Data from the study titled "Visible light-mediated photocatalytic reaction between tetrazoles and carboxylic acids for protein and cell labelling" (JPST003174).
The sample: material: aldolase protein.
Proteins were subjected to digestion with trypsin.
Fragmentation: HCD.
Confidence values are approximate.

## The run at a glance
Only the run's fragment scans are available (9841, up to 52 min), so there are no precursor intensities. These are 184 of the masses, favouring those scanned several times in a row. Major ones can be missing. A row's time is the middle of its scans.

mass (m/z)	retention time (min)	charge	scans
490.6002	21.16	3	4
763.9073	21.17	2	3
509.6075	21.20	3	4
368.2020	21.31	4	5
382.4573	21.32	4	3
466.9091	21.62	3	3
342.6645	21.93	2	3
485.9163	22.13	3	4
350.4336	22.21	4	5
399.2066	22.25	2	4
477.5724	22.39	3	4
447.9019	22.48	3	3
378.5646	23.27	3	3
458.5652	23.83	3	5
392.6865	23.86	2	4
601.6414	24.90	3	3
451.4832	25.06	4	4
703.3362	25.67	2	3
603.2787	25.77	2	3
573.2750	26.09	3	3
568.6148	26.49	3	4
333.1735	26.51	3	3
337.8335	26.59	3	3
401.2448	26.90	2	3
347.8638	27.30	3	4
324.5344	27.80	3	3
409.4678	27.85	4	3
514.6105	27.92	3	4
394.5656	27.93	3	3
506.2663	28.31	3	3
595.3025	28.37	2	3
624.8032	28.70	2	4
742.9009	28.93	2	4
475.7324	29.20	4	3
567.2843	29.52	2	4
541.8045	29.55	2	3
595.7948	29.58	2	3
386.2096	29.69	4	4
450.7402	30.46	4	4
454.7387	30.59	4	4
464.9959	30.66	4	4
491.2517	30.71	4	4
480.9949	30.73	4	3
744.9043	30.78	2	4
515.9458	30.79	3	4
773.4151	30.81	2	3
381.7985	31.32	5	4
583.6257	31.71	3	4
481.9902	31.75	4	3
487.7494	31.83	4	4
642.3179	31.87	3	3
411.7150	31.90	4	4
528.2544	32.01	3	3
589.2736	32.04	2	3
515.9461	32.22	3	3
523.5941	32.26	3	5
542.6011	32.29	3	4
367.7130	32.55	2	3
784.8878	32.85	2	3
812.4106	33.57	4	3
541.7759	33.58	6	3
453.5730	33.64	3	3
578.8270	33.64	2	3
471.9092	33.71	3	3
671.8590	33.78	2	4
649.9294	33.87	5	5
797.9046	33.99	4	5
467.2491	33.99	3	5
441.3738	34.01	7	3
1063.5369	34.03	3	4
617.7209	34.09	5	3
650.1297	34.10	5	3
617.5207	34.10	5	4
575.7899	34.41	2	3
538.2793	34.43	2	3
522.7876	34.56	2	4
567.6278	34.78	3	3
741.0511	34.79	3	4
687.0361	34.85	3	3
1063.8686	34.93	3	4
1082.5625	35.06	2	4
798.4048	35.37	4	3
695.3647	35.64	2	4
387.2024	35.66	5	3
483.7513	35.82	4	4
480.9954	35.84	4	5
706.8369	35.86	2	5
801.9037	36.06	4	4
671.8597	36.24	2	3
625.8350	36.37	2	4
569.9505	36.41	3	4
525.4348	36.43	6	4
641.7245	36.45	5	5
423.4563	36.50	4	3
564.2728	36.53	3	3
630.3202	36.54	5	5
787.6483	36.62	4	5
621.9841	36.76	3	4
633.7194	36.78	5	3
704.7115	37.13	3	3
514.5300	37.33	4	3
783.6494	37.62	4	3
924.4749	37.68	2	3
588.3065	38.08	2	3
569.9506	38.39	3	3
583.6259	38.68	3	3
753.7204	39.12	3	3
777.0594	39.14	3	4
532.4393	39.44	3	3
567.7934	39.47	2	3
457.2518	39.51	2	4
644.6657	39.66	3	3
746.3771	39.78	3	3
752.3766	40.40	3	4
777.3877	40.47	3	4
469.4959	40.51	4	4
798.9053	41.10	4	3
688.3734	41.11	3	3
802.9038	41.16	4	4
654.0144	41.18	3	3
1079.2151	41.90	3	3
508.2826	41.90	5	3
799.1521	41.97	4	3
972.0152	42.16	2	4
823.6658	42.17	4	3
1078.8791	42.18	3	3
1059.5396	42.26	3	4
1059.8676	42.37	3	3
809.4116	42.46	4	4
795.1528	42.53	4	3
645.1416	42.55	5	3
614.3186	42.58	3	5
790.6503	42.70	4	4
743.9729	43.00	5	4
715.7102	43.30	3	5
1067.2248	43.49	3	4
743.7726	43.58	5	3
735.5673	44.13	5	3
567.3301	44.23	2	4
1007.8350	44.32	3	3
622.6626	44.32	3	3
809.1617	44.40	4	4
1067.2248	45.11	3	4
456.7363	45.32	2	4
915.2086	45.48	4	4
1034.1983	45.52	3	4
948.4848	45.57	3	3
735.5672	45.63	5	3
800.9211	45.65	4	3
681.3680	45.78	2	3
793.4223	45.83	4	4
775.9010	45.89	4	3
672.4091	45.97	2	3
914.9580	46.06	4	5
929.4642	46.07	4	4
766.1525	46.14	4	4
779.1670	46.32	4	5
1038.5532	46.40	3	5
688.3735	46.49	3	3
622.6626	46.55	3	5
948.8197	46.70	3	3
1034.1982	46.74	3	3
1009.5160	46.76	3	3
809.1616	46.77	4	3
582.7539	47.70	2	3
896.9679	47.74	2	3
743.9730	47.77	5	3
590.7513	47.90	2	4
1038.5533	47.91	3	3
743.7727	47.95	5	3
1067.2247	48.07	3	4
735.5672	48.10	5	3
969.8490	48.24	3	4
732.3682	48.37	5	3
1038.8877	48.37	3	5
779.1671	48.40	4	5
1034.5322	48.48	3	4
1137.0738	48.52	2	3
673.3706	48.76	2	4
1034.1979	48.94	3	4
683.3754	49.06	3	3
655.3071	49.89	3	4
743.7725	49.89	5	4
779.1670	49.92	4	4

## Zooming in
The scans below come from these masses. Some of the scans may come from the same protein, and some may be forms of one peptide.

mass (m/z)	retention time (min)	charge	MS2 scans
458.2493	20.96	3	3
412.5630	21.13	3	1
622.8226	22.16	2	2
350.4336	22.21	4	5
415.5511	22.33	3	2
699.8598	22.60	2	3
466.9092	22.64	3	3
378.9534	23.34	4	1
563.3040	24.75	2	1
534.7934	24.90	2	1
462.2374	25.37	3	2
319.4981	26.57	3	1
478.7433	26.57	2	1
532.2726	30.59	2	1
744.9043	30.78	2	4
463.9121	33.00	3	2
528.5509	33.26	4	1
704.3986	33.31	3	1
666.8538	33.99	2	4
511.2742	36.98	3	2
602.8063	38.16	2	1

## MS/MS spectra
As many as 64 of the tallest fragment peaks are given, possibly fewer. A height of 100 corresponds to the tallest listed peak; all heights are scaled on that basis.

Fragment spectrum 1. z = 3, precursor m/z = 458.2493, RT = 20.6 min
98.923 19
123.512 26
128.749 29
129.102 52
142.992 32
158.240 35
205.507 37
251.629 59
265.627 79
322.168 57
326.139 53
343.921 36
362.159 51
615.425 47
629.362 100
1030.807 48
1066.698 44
Explained peaks: 629.362 y5 | 362.159 b3 | 265.627 b5++ | 322.168 b6++ | 129.102 y1-H2O
Best hit: HSHPALTPEQKK [85%] or anything else [15%]

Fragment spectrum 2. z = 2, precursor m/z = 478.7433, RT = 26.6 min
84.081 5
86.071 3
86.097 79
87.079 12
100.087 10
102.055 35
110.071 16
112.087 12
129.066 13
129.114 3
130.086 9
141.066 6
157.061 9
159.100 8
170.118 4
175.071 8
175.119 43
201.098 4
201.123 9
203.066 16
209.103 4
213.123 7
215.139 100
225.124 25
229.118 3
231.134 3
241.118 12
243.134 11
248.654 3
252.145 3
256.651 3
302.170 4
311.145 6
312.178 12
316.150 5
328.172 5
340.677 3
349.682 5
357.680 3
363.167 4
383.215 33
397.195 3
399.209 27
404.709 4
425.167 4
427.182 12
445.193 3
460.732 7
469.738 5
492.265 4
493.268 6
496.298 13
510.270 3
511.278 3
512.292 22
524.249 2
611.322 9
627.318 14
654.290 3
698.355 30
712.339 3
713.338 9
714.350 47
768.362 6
Explained peaks: 175.119 y1 | 328.172 y2 | 399.209 y3 | 512.292 y4 | 256.651 y4++ | 627.318 y5 | 714.350 y6 | 357.680 y6++ | 243.134 b2 | 445.193 b4 | 311.145 y2-NH3 | 225.124 b2-H2O | 427.182 b4-H2O | 102.055 a1 | 215.139 a2 | 302.170 a3 | 469.738 parent-H2O++ | 175.071 internal SD-CO | 201.123 internal LS | 203.066 internal SD | 229.118 internal DI | 316.150 internal LSD | 86.097 immonium L/I | 110.071 immonium H | 112.087 immonium R-NH3 | 129.114 immonium R
Best hit: ELSDIAH[Oxidation]R [75%] or anything else [25%]

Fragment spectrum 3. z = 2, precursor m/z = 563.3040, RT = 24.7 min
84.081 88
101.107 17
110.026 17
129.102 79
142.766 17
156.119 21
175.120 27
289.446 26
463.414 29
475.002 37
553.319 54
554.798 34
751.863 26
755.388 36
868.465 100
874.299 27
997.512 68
Explained peaks: 175.120 y1 | 553.319 y4 | 755.388 y6 | 868.465 y7 | 997.512 y8 | 101.107 a1 | 554.798 parent-NH3++ | 84.081 immonium K-NH3
Best hit: KELSDIAH[Carbamidomethyl]R [70%] or anything else [30%]

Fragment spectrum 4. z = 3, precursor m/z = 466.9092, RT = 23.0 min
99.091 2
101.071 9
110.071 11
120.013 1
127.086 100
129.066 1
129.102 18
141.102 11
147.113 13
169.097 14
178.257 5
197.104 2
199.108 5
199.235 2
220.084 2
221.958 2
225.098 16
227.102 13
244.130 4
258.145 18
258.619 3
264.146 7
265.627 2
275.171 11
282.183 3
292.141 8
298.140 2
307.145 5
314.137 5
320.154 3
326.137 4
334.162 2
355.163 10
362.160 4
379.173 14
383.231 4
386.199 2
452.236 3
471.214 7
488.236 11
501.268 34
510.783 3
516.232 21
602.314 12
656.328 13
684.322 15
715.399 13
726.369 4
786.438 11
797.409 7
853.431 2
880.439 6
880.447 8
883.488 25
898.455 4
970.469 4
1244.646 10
Explained peaks: 147.113 y1 | 275.171 y2 | 501.268 y4 | 602.314 y5 | 715.399 y6 | 786.438 y7 | 883.488 y8 | 510.783 y9++ | 1244.646 y11 | 292.141 b2 | 379.173 b3 | 516.232 b4 | 258.619 b4++ | 307.145 b5++ | 684.322 b6 | 797.409 b7 | 898.455 b8 | 129.102 y1-H2O | 258.145 y2-NH3 | 386.199 y3-H2O | 298.140 b5-H2O++ | 880.439 b8-H2O | 127.086 a1 | 264.146 a2 | 488.236 a4 | 656.328 a6 | 141.102 internal PA-CO | 169.097 internal PA | 197.104 internal HS-CO | 199.108 internal TP | 225.098 internal HS | 227.102 internal PE | 282.183 internal PAL | 355.163 internal PEQ | 362.160 internal HSH | 383.231 internal PALT | 101.071 immonium Q | 110.071 immonium H
Best hit: [Carbamidomethyl]-PHSHPALTPEQK [70%] or PH[Carbamidomethyl]SHPALTPEQK [15%]
Same sequence; the site is what is uncertain.

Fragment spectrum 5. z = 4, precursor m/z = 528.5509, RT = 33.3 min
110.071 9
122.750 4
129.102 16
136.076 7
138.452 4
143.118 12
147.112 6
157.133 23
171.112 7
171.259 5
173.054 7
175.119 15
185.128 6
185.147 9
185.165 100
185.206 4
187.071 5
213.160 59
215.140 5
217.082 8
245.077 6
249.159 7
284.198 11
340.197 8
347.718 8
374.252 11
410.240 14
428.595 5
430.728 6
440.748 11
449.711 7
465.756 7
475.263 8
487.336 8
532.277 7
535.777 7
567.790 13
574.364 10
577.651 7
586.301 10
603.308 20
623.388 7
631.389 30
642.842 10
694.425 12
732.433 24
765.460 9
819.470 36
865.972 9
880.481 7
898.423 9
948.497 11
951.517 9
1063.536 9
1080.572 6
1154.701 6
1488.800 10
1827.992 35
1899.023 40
Explained peaks: 175.119 y1 | 374.252 y3 | 487.336 y4 | 574.364 y5 | 631.389 y6 | 732.433 y7 | 819.470 y8 | 410.240 y8++ | 948.497 y9 | 1063.536 y10 | 532.277 y10++ | 567.790 y11++ | 603.308 y12++ | 1488.800 y15 | 865.972 y17++ | 577.651 y17+++ | 1827.992 y18 | 1899.023 y19 | 213.160 b2 | 284.198 b3 | 623.388 b6 | 465.756 y9-H2O++ | 185.165 a2 | 143.118 internal VA-CO | 157.133 internal LA-CO | 171.112 internal VA | 185.128 internal LA | 187.071 internal AD | 217.082 internal ES | 245.077 internal DE | 340.197 internal PGK[Carbamidomethyl]
Best hit: IVAPGK[Carbamidomethyl]GILAADESTGSIAKR [70%] or anything else [30%]

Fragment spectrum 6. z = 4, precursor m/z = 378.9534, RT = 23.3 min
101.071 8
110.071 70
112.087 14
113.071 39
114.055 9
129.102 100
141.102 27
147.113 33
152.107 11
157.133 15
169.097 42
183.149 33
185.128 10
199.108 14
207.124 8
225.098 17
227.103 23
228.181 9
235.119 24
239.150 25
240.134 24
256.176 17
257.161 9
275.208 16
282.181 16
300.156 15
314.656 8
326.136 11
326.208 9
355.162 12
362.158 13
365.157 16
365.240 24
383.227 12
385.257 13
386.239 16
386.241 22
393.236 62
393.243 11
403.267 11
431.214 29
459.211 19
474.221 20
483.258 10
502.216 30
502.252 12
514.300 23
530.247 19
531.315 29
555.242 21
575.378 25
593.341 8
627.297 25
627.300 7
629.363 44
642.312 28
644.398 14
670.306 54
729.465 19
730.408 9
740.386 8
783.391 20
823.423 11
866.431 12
Explained peaks: 147.113 y1 | 275.208 y2 | 403.267 y3 | 629.363 y5 | 730.408 y6 | 365.157 b3 | 502.216 b4 | 670.306 b6 | 783.391 b7 | 129.102 y1-H2O | 385.257 y3-H2O | 386.239 y3-NH3 | 514.300 y4-H2O | 866.431 b8-H2O | 113.071 a1 | 474.221 a4 | 642.312 a6 | 282.181 internal PAL | 355.162 internal PEQ | 362.158 internal HSH | 383.227 internal PALT | 459.211 internal HSHP | 483.258 internal PEQK | 101.071 immonium Q | 110.071 immonium H
Best hit: [Carbamyl]-PHSHPALTPEQKK [85%] or anything else [15%]

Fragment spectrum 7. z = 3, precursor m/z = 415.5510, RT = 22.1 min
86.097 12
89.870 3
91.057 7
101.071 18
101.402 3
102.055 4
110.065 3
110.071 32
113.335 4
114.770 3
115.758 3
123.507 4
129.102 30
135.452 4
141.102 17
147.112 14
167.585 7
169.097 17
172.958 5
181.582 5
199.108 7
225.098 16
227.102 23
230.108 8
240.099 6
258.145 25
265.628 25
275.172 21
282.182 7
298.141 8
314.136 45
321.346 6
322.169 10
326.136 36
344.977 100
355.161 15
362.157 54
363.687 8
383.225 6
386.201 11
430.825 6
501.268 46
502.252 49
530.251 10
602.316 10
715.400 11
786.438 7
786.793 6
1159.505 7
Relative to scan 1, this peptide measures about 128.09 Da lighter. Recurring here: scan 1's b3, b5++ and b6++. Moved by the same mass: that scan's y5 to 501.268 (y4 here).
Explained peaks: 147.112 y1 | 275.172 y2 | 501.268 y4 | 602.316 y5 | 715.400 y6 | 786.438 y7 | 225.098 b2 | 362.157 b3 | 181.582 b3++ | 230.108 b4++ | 530.251 b5 | 265.628 b5++ | 322.169 b6++ | 129.102 y1-H2O | 258.145 y2-NH3 | 386.201 y3-H2O | 363.687 b7-H2O++ | 502.252 a5 | 141.102 internal PA-CO | 169.097 internal PA | 199.108 internal TP | 227.102 internal PE | 282.182 internal PAL | 355.161 internal PEQ | 86.097 immonium L/I | 101.071 immonium Q | 102.055 immonium E | 110.071 immonium H
Best hit: HSHPALTPEQK [99%]

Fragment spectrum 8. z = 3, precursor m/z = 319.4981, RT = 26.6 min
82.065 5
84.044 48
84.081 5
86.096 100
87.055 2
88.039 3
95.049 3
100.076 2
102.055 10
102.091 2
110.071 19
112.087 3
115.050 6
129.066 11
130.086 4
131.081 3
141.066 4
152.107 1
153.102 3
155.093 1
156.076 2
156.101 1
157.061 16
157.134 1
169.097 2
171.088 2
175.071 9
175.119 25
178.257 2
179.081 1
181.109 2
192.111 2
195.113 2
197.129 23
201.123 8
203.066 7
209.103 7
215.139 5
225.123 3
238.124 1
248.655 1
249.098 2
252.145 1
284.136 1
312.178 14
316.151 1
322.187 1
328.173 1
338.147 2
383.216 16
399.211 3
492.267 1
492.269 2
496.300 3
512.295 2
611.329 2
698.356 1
Explained peaks: no assignments
Best hit: none found

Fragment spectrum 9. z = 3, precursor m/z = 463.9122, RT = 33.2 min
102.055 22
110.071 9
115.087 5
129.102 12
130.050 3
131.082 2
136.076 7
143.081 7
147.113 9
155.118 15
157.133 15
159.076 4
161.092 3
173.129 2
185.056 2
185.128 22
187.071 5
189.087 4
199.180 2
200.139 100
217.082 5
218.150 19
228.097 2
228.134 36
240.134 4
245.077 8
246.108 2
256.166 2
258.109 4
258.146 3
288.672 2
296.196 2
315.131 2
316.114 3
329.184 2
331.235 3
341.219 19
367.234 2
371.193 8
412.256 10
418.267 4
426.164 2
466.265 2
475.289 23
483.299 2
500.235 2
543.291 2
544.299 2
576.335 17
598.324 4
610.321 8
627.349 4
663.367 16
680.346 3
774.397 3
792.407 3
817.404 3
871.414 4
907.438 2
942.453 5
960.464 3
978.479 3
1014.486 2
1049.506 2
Explained peaks: 147.113 y1 | 218.150 y2 | 331.235 y3 | 418.267 y4 | 475.289 y5 | 576.335 y6 | 288.672 y6++ | 663.367 y7 | 792.407 y8 | 907.438 y9 | 978.479 y10 | 1049.506 y11 | 228.134 b2 | 341.219 b3 | 412.256 b4 | 483.299 b5 | 598.324 b6 | 129.102 y1-H2O | 774.397 y8-H2O | 960.464 y10-H2O | 200.139 a2 | 115.087 internal AA-CO | 131.082 internal TG-CO | 143.081 internal AA | 157.133 internal LA-CO | 159.076 internal TG | 161.092 internal ST-CO | 185.128 internal LA | 187.071 internal AD | 189.087 internal ST | 217.082 internal ES | 228.097 internal STG-H2O | 240.134 internal GSI-H2O | 245.077 internal DE | 246.108 internal STG | 256.166 internal LAA | 258.109 internal AAD | 258.146 internal GSI | 316.114 internal ADE | 329.184 internal GSIA | 371.193 internal LAAD | 102.055 immonium E
Best hit: [Carbamidomethyl]-GILAADESTGSIAK [70%] or anything else [30%]

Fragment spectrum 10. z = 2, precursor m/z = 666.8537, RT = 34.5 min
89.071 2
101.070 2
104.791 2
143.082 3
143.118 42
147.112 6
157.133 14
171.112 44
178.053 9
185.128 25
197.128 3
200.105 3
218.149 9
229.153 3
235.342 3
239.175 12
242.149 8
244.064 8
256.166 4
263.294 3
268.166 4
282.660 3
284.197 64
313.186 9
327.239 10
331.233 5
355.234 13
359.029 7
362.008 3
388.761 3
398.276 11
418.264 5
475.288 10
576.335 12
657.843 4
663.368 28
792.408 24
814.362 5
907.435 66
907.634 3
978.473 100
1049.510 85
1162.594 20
Explained peaks: 147.112 y1 | 218.149 y2 | 331.233 y3 | 418.264 y4 | 475.288 y5 | 576.335 y6 | 663.368 y7 | 792.408 y8 | 907.435 y9 | 978.473 y10 | 1049.510 y11 | 1162.594 y12 | 171.112 b2 | 284.197 b3 | 355.234 b4 | 143.118 a2 | 327.239 a4 | 657.843 parent-H2O++ | 143.082 internal AA | 157.133 internal LA-CO | 185.128 internal LA | 256.166 internal LAA
Best hit: GILAADESTGSIAK [99%]

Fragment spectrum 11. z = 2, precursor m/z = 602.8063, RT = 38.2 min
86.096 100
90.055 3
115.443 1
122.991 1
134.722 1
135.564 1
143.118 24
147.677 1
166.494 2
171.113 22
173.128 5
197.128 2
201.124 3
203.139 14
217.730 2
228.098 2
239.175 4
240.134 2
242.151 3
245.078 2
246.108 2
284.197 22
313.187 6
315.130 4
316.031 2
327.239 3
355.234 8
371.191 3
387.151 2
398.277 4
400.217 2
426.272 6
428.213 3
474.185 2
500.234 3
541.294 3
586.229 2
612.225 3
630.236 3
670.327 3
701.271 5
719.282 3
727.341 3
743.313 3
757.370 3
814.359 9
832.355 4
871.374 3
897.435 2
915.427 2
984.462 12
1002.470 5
Against scan 10, this peptide measures about 128.09 Da lighter. Shared peaks include that scan's b2, b3 and b4. Shifted by that mass: that scan's y2 to 90.055 (y1 here), y3 to 203.139 (y2 here).
Explained peaks: 90.055 y1 | 203.139 y2 | 171.113 b2 | 284.197 b3 | 355.234 b4 | 426.272 b5 | 541.294 b6 | 757.370 b8 | 1002.470 b11 | 897.435 b10-H2O | 984.462 b11-H2O | 143.118 a2 | 327.239 a4 | 398.277 a5 | 173.128 internal SI-CO | 201.124 internal SI | 228.098 internal STG-H2O | 245.078 internal DE | 246.108 internal STG | 371.191 internal LAAD | 387.151 internal AADE | 86.096 immonium L/I
Best hit: GILAADESTGSIA [99%]

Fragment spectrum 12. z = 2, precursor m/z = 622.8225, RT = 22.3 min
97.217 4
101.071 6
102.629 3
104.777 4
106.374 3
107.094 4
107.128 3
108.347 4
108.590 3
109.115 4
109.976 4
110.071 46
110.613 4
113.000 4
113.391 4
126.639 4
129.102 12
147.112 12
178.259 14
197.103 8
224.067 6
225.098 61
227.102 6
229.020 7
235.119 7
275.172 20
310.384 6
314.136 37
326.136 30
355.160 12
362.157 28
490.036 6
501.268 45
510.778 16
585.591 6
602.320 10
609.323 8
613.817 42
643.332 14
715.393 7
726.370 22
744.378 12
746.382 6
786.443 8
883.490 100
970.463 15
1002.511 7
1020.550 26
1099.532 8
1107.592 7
Same neutral mass as scan 7, at another charge and at about the same time. Recurring here: scan 7's b2, b3, y1, y2, y4, y5, y6 and y7.
Explained peaks: 147.112 y1 | 275.172 y2 | 501.268 y4 | 602.320 y5 | 715.393 y6 | 786.443 y7 | 883.490 y8 | 1020.550 y9 | 510.778 y9++ | 1107.592 y10 | 225.098 b2 | 362.157 b3 | 643.332 b6 | 744.378 b7 | 970.463 b9 | 129.102 y1-H2O | 726.370 b7-H2O | 197.103 a2 | 613.817 parent-H2O++ | 227.102 internal PE | 235.119 internal HP | 355.160 internal PEQ | 609.323 internal PALTPE | 101.071 immonium Q | 110.071 immonium H
Best hit: HSHPALTPEQK [99%]

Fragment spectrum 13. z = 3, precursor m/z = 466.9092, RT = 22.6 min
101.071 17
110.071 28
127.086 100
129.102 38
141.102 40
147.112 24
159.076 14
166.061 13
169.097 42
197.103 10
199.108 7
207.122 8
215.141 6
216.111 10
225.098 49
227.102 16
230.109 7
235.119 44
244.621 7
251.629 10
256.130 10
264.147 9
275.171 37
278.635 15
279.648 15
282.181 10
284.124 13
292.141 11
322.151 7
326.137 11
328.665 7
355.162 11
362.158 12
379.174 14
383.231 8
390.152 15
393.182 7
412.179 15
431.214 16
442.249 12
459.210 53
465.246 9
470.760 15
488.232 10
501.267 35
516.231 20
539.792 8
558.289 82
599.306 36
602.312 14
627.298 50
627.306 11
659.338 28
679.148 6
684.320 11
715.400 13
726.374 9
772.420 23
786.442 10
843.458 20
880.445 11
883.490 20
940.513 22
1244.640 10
Relative to scan 7, this peptide measures about 154.07 Da heavier. The peaks in common include that scan's y1 and y2. Moved by the same mass: that scan's y7 to 940.513 (y8 here).
Explained peaks: 147.112 y1 | 275.171 y2 | 558.289 y4 | 279.648 y4++ | 659.338 y5 | 772.420 y6 | 843.458 y7 | 940.513 y8 | 470.760 y8++ | 235.119 b2 | 322.151 b3 | 459.210 b4 | 230.109 b4++ | 278.635 b5++ | 627.298 b6 | 129.102 y1-H2O | 207.122 a2 | 431.214 a4 | 599.306 a6 | 282.181 internal PAL | 362.158 internal HSH | 383.231 internal PALT | 101.071 immonium Q | 110.071 immonium H
Best hit: PHSHPALTPE[Carbamidomethyl]QK [70%] or anything else [30%]

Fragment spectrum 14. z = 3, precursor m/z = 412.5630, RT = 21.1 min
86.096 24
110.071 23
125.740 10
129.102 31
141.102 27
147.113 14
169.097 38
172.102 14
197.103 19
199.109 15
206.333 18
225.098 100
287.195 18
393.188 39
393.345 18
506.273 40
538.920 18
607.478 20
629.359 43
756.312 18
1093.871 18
Against scan 6, the neutral mass is about 277.12 Da lighter. The peaks in common include that scan's y1 and y5. Moved by the same mass: that scan's b4 to 225.098 (b2 here), b6 to 393.188 (b4 here), b7 to 506.273 (b5 here).
Explained peaks: 147.113 y1 | 629.359 y5 | 225.098 b2 | 393.188 b4 | 506.273 b5 | 129.102 y1-H2O | 197.103 a2 | 141.102 internal PA-CO | 169.097 internal PA | 199.109 internal TP | 86.096 immonium L/I | 110.071 immonium H
Best hit: SHPALTPEQKK [99%]

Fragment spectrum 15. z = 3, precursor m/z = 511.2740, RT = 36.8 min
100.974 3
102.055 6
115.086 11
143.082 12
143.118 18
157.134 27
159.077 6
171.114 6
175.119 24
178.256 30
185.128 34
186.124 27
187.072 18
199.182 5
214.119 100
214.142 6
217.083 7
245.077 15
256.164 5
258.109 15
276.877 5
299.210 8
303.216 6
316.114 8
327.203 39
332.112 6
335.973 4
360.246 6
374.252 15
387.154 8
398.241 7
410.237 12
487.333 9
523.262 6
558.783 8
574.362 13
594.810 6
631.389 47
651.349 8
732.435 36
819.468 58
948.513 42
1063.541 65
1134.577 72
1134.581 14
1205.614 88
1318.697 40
Explained peaks: 175.119 y1 | 303.216 y2 | 374.252 y3 | 487.333 y4 | 574.362 y5 | 631.389 y6 | 732.435 y7 | 819.468 y8 | 410.237 y8++ | 948.513 y9 | 1063.541 y10 | 1134.577 y11 | 1205.614 y12 | 1318.697 y13 | 214.119 b2 | 327.203 b3 | 398.241 b4 | 523.262 y10-H2O++ | 558.783 y11-H2O++ | 186.124 a2 | 299.210 a3 | 115.086 internal AA-CO | 143.082 internal AA | 157.134 internal LA-CO | 159.077 internal TG | 185.128 internal LA | 187.072 internal AD | 217.083 internal ES | 245.077 internal DE | 256.164 internal LAA | 258.109 internal AAD | 316.114 internal ADE | 332.112 internal DES | 387.154 internal AADE | 102.055 immonium E
Best hit: [Carbamyl]-GILAADESTGSIAKR [85%] or anything else [15%]

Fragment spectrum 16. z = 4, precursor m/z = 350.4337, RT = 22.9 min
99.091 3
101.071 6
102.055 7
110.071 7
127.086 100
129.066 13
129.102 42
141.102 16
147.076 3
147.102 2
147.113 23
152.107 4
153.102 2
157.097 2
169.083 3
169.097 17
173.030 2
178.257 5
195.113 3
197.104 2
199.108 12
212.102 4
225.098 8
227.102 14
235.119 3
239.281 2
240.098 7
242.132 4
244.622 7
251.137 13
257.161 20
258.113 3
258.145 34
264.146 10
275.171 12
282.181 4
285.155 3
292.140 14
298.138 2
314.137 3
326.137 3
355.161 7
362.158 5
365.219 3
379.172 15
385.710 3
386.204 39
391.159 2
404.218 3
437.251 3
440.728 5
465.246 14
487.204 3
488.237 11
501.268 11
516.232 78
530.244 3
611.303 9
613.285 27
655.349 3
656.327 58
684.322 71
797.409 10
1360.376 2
Relative to scan 7, this peptide measures about 154.07 Da heavier. The peaks in common include that scan's y1, y2 and y4. Moved by the same mass: scan 7's b2 to 379.172 (b3 here), b3 to 516.232 (b4 here), b5 to 684.322 (b6 here).
Explained peaks: 147.113 y1 | 275.171 y2 | 404.218 y3 | 501.268 y4 | 251.137 y4++ | 292.140 b2 | 379.172 b3 | 516.232 b4 | 613.285 b5 | 684.322 b6 | 797.409 b7 | 129.102 y1-H2O | 257.161 y2-H2O | 258.145 y2-NH3 | 386.204 y3-H2O | 242.132 y4-H2O++ | 298.138 b5-H2O++ | 440.728 b8-H2O++ | 127.086 a1 | 264.146 a2 | 488.237 a4 | 656.327 a6 | 141.102 internal PA-CO | 169.097 internal PA | 197.104 internal HS-CO | 199.108 internal TP | 225.098 internal HS | 227.102 internal PE | 235.119 internal HP | 282.181 internal PAL | 355.161 internal PEQ | 362.158 internal HSH | 101.071 immonium Q | 102.055 immonium E | 110.071 immonium H
Best hit: [Carbamidomethyl]-PHSHPALTPEQK [70%] or anything else [30%]

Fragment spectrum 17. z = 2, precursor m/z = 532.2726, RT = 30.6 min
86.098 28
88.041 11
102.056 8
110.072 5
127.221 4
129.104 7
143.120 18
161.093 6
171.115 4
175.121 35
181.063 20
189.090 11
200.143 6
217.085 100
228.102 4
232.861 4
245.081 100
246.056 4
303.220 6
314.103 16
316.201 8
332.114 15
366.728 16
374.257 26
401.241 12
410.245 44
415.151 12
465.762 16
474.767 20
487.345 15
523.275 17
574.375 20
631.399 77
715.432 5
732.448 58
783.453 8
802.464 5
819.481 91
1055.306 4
Against scan 15, the neutral mass is about 468.27 Da lighter. Shared peaks include that scan's y2, y3, y4, y5, y6, y7, y8 and y8++.
Explained peaks: 175.121 y1 | 303.220 y2 | 374.257 y3 | 487.345 y4 | 574.375 y5 | 631.399 y6 | 316.201 y6++ | 732.448 y7 | 366.728 y7++ | 819.481 y8 | 410.245 y8++ | 474.767 y9++ | 245.081 b2 | 332.114 b3 | 401.241 y8-H2O++ | 465.762 y9-H2O++ | 314.103 b3-H2O | 415.151 b4-H2O | 88.041 a1 | 217.085 a2 | 523.275 parent-H2O++ | 161.093 internal ST-CO | 189.090 internal ST | 200.143 internal AK | 86.098 immonium L/I | 102.056 immonium E
Best hit: DESTGSIAKR [99%]

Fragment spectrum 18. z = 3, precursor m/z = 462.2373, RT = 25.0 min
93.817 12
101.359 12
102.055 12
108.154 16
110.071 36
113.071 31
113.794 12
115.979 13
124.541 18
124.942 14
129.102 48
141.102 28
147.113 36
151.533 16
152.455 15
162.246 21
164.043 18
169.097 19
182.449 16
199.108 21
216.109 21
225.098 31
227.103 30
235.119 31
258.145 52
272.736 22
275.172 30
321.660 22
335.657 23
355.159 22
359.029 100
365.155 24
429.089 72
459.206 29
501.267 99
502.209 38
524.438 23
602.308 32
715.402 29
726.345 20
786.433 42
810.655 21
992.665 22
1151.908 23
Compared with scan 6, this peptide measures about 128.09 Da lighter. Shared peaks include that scan's b3, b4 and y1. Shifted by that mass: that scan's y3 to 275.172 (y2 here), y5 to 501.267 (y4 here), y6 to 602.308 (y5 here).
Explained peaks: 147.113 y1 | 275.172 y2 | 501.267 y4 | 602.308 y5 | 715.402 y6 | 786.433 y7 | 365.155 b3 | 502.209 b4 | 335.657 b6++ | 129.102 y1-H2O | 258.145 y2-NH3 | 113.071 a1 | 355.159 internal PEQ | 459.206 internal HSHP | 102.055 immonium E | 110.071 immonium H
Best hit: [Carbamyl]-PHSHPALTPEQK [65%] or anything else [35%]

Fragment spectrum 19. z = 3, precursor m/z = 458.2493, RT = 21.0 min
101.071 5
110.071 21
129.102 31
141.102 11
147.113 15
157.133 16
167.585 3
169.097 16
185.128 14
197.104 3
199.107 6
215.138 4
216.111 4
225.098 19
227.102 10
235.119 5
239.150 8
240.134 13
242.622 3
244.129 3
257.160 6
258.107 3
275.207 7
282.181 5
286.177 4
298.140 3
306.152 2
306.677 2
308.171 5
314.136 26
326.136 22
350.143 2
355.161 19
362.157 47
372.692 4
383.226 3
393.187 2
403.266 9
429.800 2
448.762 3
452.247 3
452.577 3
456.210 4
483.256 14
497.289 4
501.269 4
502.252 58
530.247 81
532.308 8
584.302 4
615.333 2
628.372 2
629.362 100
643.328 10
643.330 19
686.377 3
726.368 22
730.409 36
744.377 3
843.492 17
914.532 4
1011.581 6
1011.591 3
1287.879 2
Compared with scan 7, this peptide measures about 128.09 Da heavier. Recurring here: scan 7's b2, b3, b5 and y1. Moved by the same mass: scan 7's y2 to 403.266 (y3 here), y4 to 629.362 (y5 here), y5 to 730.409 (y6 here), y6 to 843.492 (y7 here), y7 to 914.532 (y8 here).
Explained peaks: 147.113 y1 | 275.207 y2 | 403.266 y3 | 532.308 y4 | 629.362 y5 | 730.409 y6 | 843.492 y7 | 914.532 y8 | 1011.581 y9 | 225.098 b2 | 362.157 b3 | 530.247 b5 | 643.330 b6 | 744.377 b7 | 372.692 b7++ | 129.102 y1-H2O | 448.762 y8-H2O++ | 497.289 y9-H2O++ | 726.368 b7-H2O | 197.104 a2 | 502.252 a5 | 615.333 a6 | 452.247 parent-H2O+++ | 452.577 parent-NH3+++ | 141.102 internal PA-CO | 157.133 internal AL-CO | 169.097 internal PA | 185.128 internal AL | 199.107 internal TP | 215.138 internal LT | 227.102 internal PE | 235.119 internal HP | 257.160 internal QK | 258.107 internal EQ | 282.181 internal PAL | 286.177 internal ALT | 355.161 internal PEQ | 383.226 internal PALT | 393.187 internal SHPA | 456.210 internal TPEQ | 483.256 internal PEQK | 101.071 immonium Q | 110.071 immonium H
Best hit: HSHPALTPEQKK [99%]

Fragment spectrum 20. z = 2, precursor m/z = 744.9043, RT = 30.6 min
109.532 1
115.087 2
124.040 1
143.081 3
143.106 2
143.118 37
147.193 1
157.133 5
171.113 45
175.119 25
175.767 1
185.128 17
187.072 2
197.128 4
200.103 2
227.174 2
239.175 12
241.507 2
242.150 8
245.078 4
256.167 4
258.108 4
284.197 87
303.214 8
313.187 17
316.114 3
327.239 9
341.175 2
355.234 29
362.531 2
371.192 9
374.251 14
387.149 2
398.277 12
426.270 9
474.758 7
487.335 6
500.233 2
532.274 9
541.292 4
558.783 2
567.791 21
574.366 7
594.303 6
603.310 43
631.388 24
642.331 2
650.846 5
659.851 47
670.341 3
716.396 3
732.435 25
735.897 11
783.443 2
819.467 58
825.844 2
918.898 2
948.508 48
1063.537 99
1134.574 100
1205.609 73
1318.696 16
Relative to scan 15, this peptide measures about 43.01 Da lighter. Shared peaks include scan 15's y6, y7, y8, y9, y10, y11, y12 and y13. Moved by the same mass: that scan's b2 to 171.113, b3 to 284.197, b4 to 355.234.
Explained peaks: 175.119 y1 | 303.214 y2 | 374.251 y3 | 487.335 y4 | 574.366 y5 | 631.388 y6 | 732.435 y7 | 819.467 y8 | 948.508 y9 | 474.758 y9++ | 1063.537 y10 | 532.274 y10++ | 1134.574 y11 | 567.791 y11++ | 1205.609 y12 | 603.310 y12++ | 1318.696 y13 | 659.851 y13++ | 716.396 y14++ | 171.113 b2 | 284.197 b3 | 355.234 b4 | 426.270 b5 | 670.341 b7 | 558.783 y11-H2O++ | 594.303 y12-H2O++ | 650.846 y13-H2O++ | 143.118 a2 | 327.239 a4 | 398.277 a5 | 735.897 parent-H2O++ | 115.087 internal AA-CO | 143.081 internal AA | 157.133 internal LA-CO | 185.128 internal LA | 187.072 internal AD | 227.174 internal IL | 245.078 internal DE | 256.167 internal LAA | 258.108 internal AAD | 316.114 internal ADE | 371.192 internal LAAD | 387.149 internal AADE
Best hit: GILAADESTGSIAKR [99%]

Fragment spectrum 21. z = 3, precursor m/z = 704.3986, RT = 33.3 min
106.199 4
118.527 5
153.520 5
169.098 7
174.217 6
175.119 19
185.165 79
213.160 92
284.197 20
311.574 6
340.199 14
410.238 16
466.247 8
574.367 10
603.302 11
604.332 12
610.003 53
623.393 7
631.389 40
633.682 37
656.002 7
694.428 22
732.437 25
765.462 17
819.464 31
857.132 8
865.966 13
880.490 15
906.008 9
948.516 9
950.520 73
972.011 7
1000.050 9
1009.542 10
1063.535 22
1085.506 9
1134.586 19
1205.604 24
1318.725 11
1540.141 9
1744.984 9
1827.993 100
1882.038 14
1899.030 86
Against scan 20, this peptide measures about 622.38 Da heavier. Shared peaks include scan 20's y6, y7, y8, y9, y10, y11, y12 and y12++.
Explained peaks: 175.119 y1 | 574.367 y5 | 631.389 y6 | 732.437 y7 | 819.464 y8 | 410.238 y8++ | 948.516 y9 | 1063.535 y10 | 1134.586 y11 | 1205.604 y12 | 603.302 y12++ | 865.966 y17++ | 1827.993 y18 | 610.003 y18+++ | 1899.030 y19 | 633.682 y19+++ | 213.160 b2 | 284.197 b3 | 623.393 b6 | 466.247 y9-NH3++ | 185.165 a2 | 169.098 internal AP | 340.199 internal PGK[Carbamidomethyl]
Best hit: IVAPGK[Carbamidomethyl]GILAADESTGSIAKR [65%] or anything else [35%]

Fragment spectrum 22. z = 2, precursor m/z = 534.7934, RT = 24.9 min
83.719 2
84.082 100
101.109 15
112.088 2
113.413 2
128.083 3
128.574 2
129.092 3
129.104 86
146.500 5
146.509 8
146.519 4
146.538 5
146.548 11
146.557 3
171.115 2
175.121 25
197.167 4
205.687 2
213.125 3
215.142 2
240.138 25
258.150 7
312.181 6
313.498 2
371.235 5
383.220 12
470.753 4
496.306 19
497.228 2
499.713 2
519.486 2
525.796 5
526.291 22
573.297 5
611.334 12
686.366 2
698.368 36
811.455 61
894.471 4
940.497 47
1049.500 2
Explained peaks: 175.121 y1 | 312.181 y2 | 383.220 y3 | 496.306 y4 | 611.334 y5 | 698.368 y6 | 811.455 y7 | 940.497 y8 | 470.753 y8++ | 258.150 b2 | 371.235 b3 | 573.297 b5 | 240.138 b2-H2O | 101.109 a1 | 525.796 parent-H2O++ | 526.291 parent-NH3++ | 84.082 immonium K-NH3 | 112.088 immonium R-NH3
Best hit: KELSDIAHR [99%]

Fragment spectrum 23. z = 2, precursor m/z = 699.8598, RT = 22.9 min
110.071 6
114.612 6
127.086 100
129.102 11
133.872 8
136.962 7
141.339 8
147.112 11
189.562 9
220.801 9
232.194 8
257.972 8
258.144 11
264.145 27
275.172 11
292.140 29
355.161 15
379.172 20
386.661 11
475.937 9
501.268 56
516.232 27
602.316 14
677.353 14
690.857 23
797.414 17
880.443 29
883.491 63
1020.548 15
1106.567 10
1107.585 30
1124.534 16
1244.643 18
Compared with scan 7, this peptide measures about 154.07 Da heavier. The peaks in common include scan 7's y1, y2, y4 and y5. Shifted by that mass: that scan's b2 to 379.172 (b3 here), b3 to 516.232 (b4 here).
Explained peaks: 147.112 y1 | 275.172 y2 | 501.268 y4 | 602.316 y5 | 883.491 y8 | 1020.548 y9 | 1107.585 y10 | 1244.643 y11 | 292.140 b2 | 379.172 b3 | 516.232 b4 | 797.414 b7 | 1124.534 b10 | 129.102 y1-H2O | 258.144 y2-NH3 | 880.443 b8-H2O | 127.086 a1 | 264.145 a2 | 690.857 parent-H2O++ | 355.161 internal PEQ | 110.071 immonium H
Best hit: [Carbamidomethyl]-PHSHPALTPEQK [75%] or PH[Carbamidomethyl]SHPALTPEQK [15%]
Same sequence; the site is what is uncertain.

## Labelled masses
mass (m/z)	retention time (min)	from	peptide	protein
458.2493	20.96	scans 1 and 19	HSHPALTPEQKK	ALDOA
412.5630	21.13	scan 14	SHPALTPEQKK	ALDOA
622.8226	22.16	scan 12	HSHPALTPEQK	ALDOA
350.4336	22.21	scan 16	[Carbamidomethyl]-PHSHPALTPEQK (uncertain)	ALDOA, if the peptide is right
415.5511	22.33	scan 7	HSHPALTPEQK	ALDOA
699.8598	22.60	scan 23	[Carbamidomethyl]-PHSHPALTPEQK (site uncertain)	ALDOA
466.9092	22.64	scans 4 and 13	[Carbamidomethyl]-PHSHPALTPEQK (site uncertain)	ALDOA
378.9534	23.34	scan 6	[Carbamyl]-PHSHPALTPEQKK	ALDOA
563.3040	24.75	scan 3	KELSDIAH[Carbamidomethyl]R (uncertain)	ALDOA, if the peptide is right
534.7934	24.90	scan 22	KELSDIAHR	ALDOA
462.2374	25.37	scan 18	[Carbamyl]-PHSHPALTPEQK (uncertain)	ALDOA, if the peptide is right
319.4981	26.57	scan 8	not assigned	-
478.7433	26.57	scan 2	ELSDIAH[Oxidation]R (uncertain)	ALDOA, if the peptide is right
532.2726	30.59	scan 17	DESTGSIAKR	ALDOA
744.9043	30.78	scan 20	GILAADESTGSIAKR	ALDOA
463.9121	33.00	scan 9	[Carbamidomethyl]-GILAADESTGSIAK (uncertain)	ALDOA, if the peptide is right
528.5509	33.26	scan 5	IVAPGK[Carbamidomethyl]GILAADESTGSIAKR (uncertain)	ALDOA, if the peptide is right
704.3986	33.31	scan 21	IVAPGK[Carbamidomethyl]GILAADESTGSIAKR (uncertain)	ALDOA, if the peptide is right
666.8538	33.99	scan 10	GILAADESTGSIAK	ALDOA
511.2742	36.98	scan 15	[Carbamyl]-GILAADESTGSIAKR	ALDOA
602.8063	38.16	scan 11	GILAADESTGSIA	ALDOA

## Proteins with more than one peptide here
- Scans 1, 4, 6, 7, 10, 11, 12, 14, 15, 17, 19, 20, 22 and 23: 10 peptides of Fructose-bisphosphate aldolase A (ALDOA, P00883). These scans cover residues 2-22 and 29-43 of its 364 residues. Scans 2, 3, 5, 9, 13, 16, 18 and 21 may belong here too.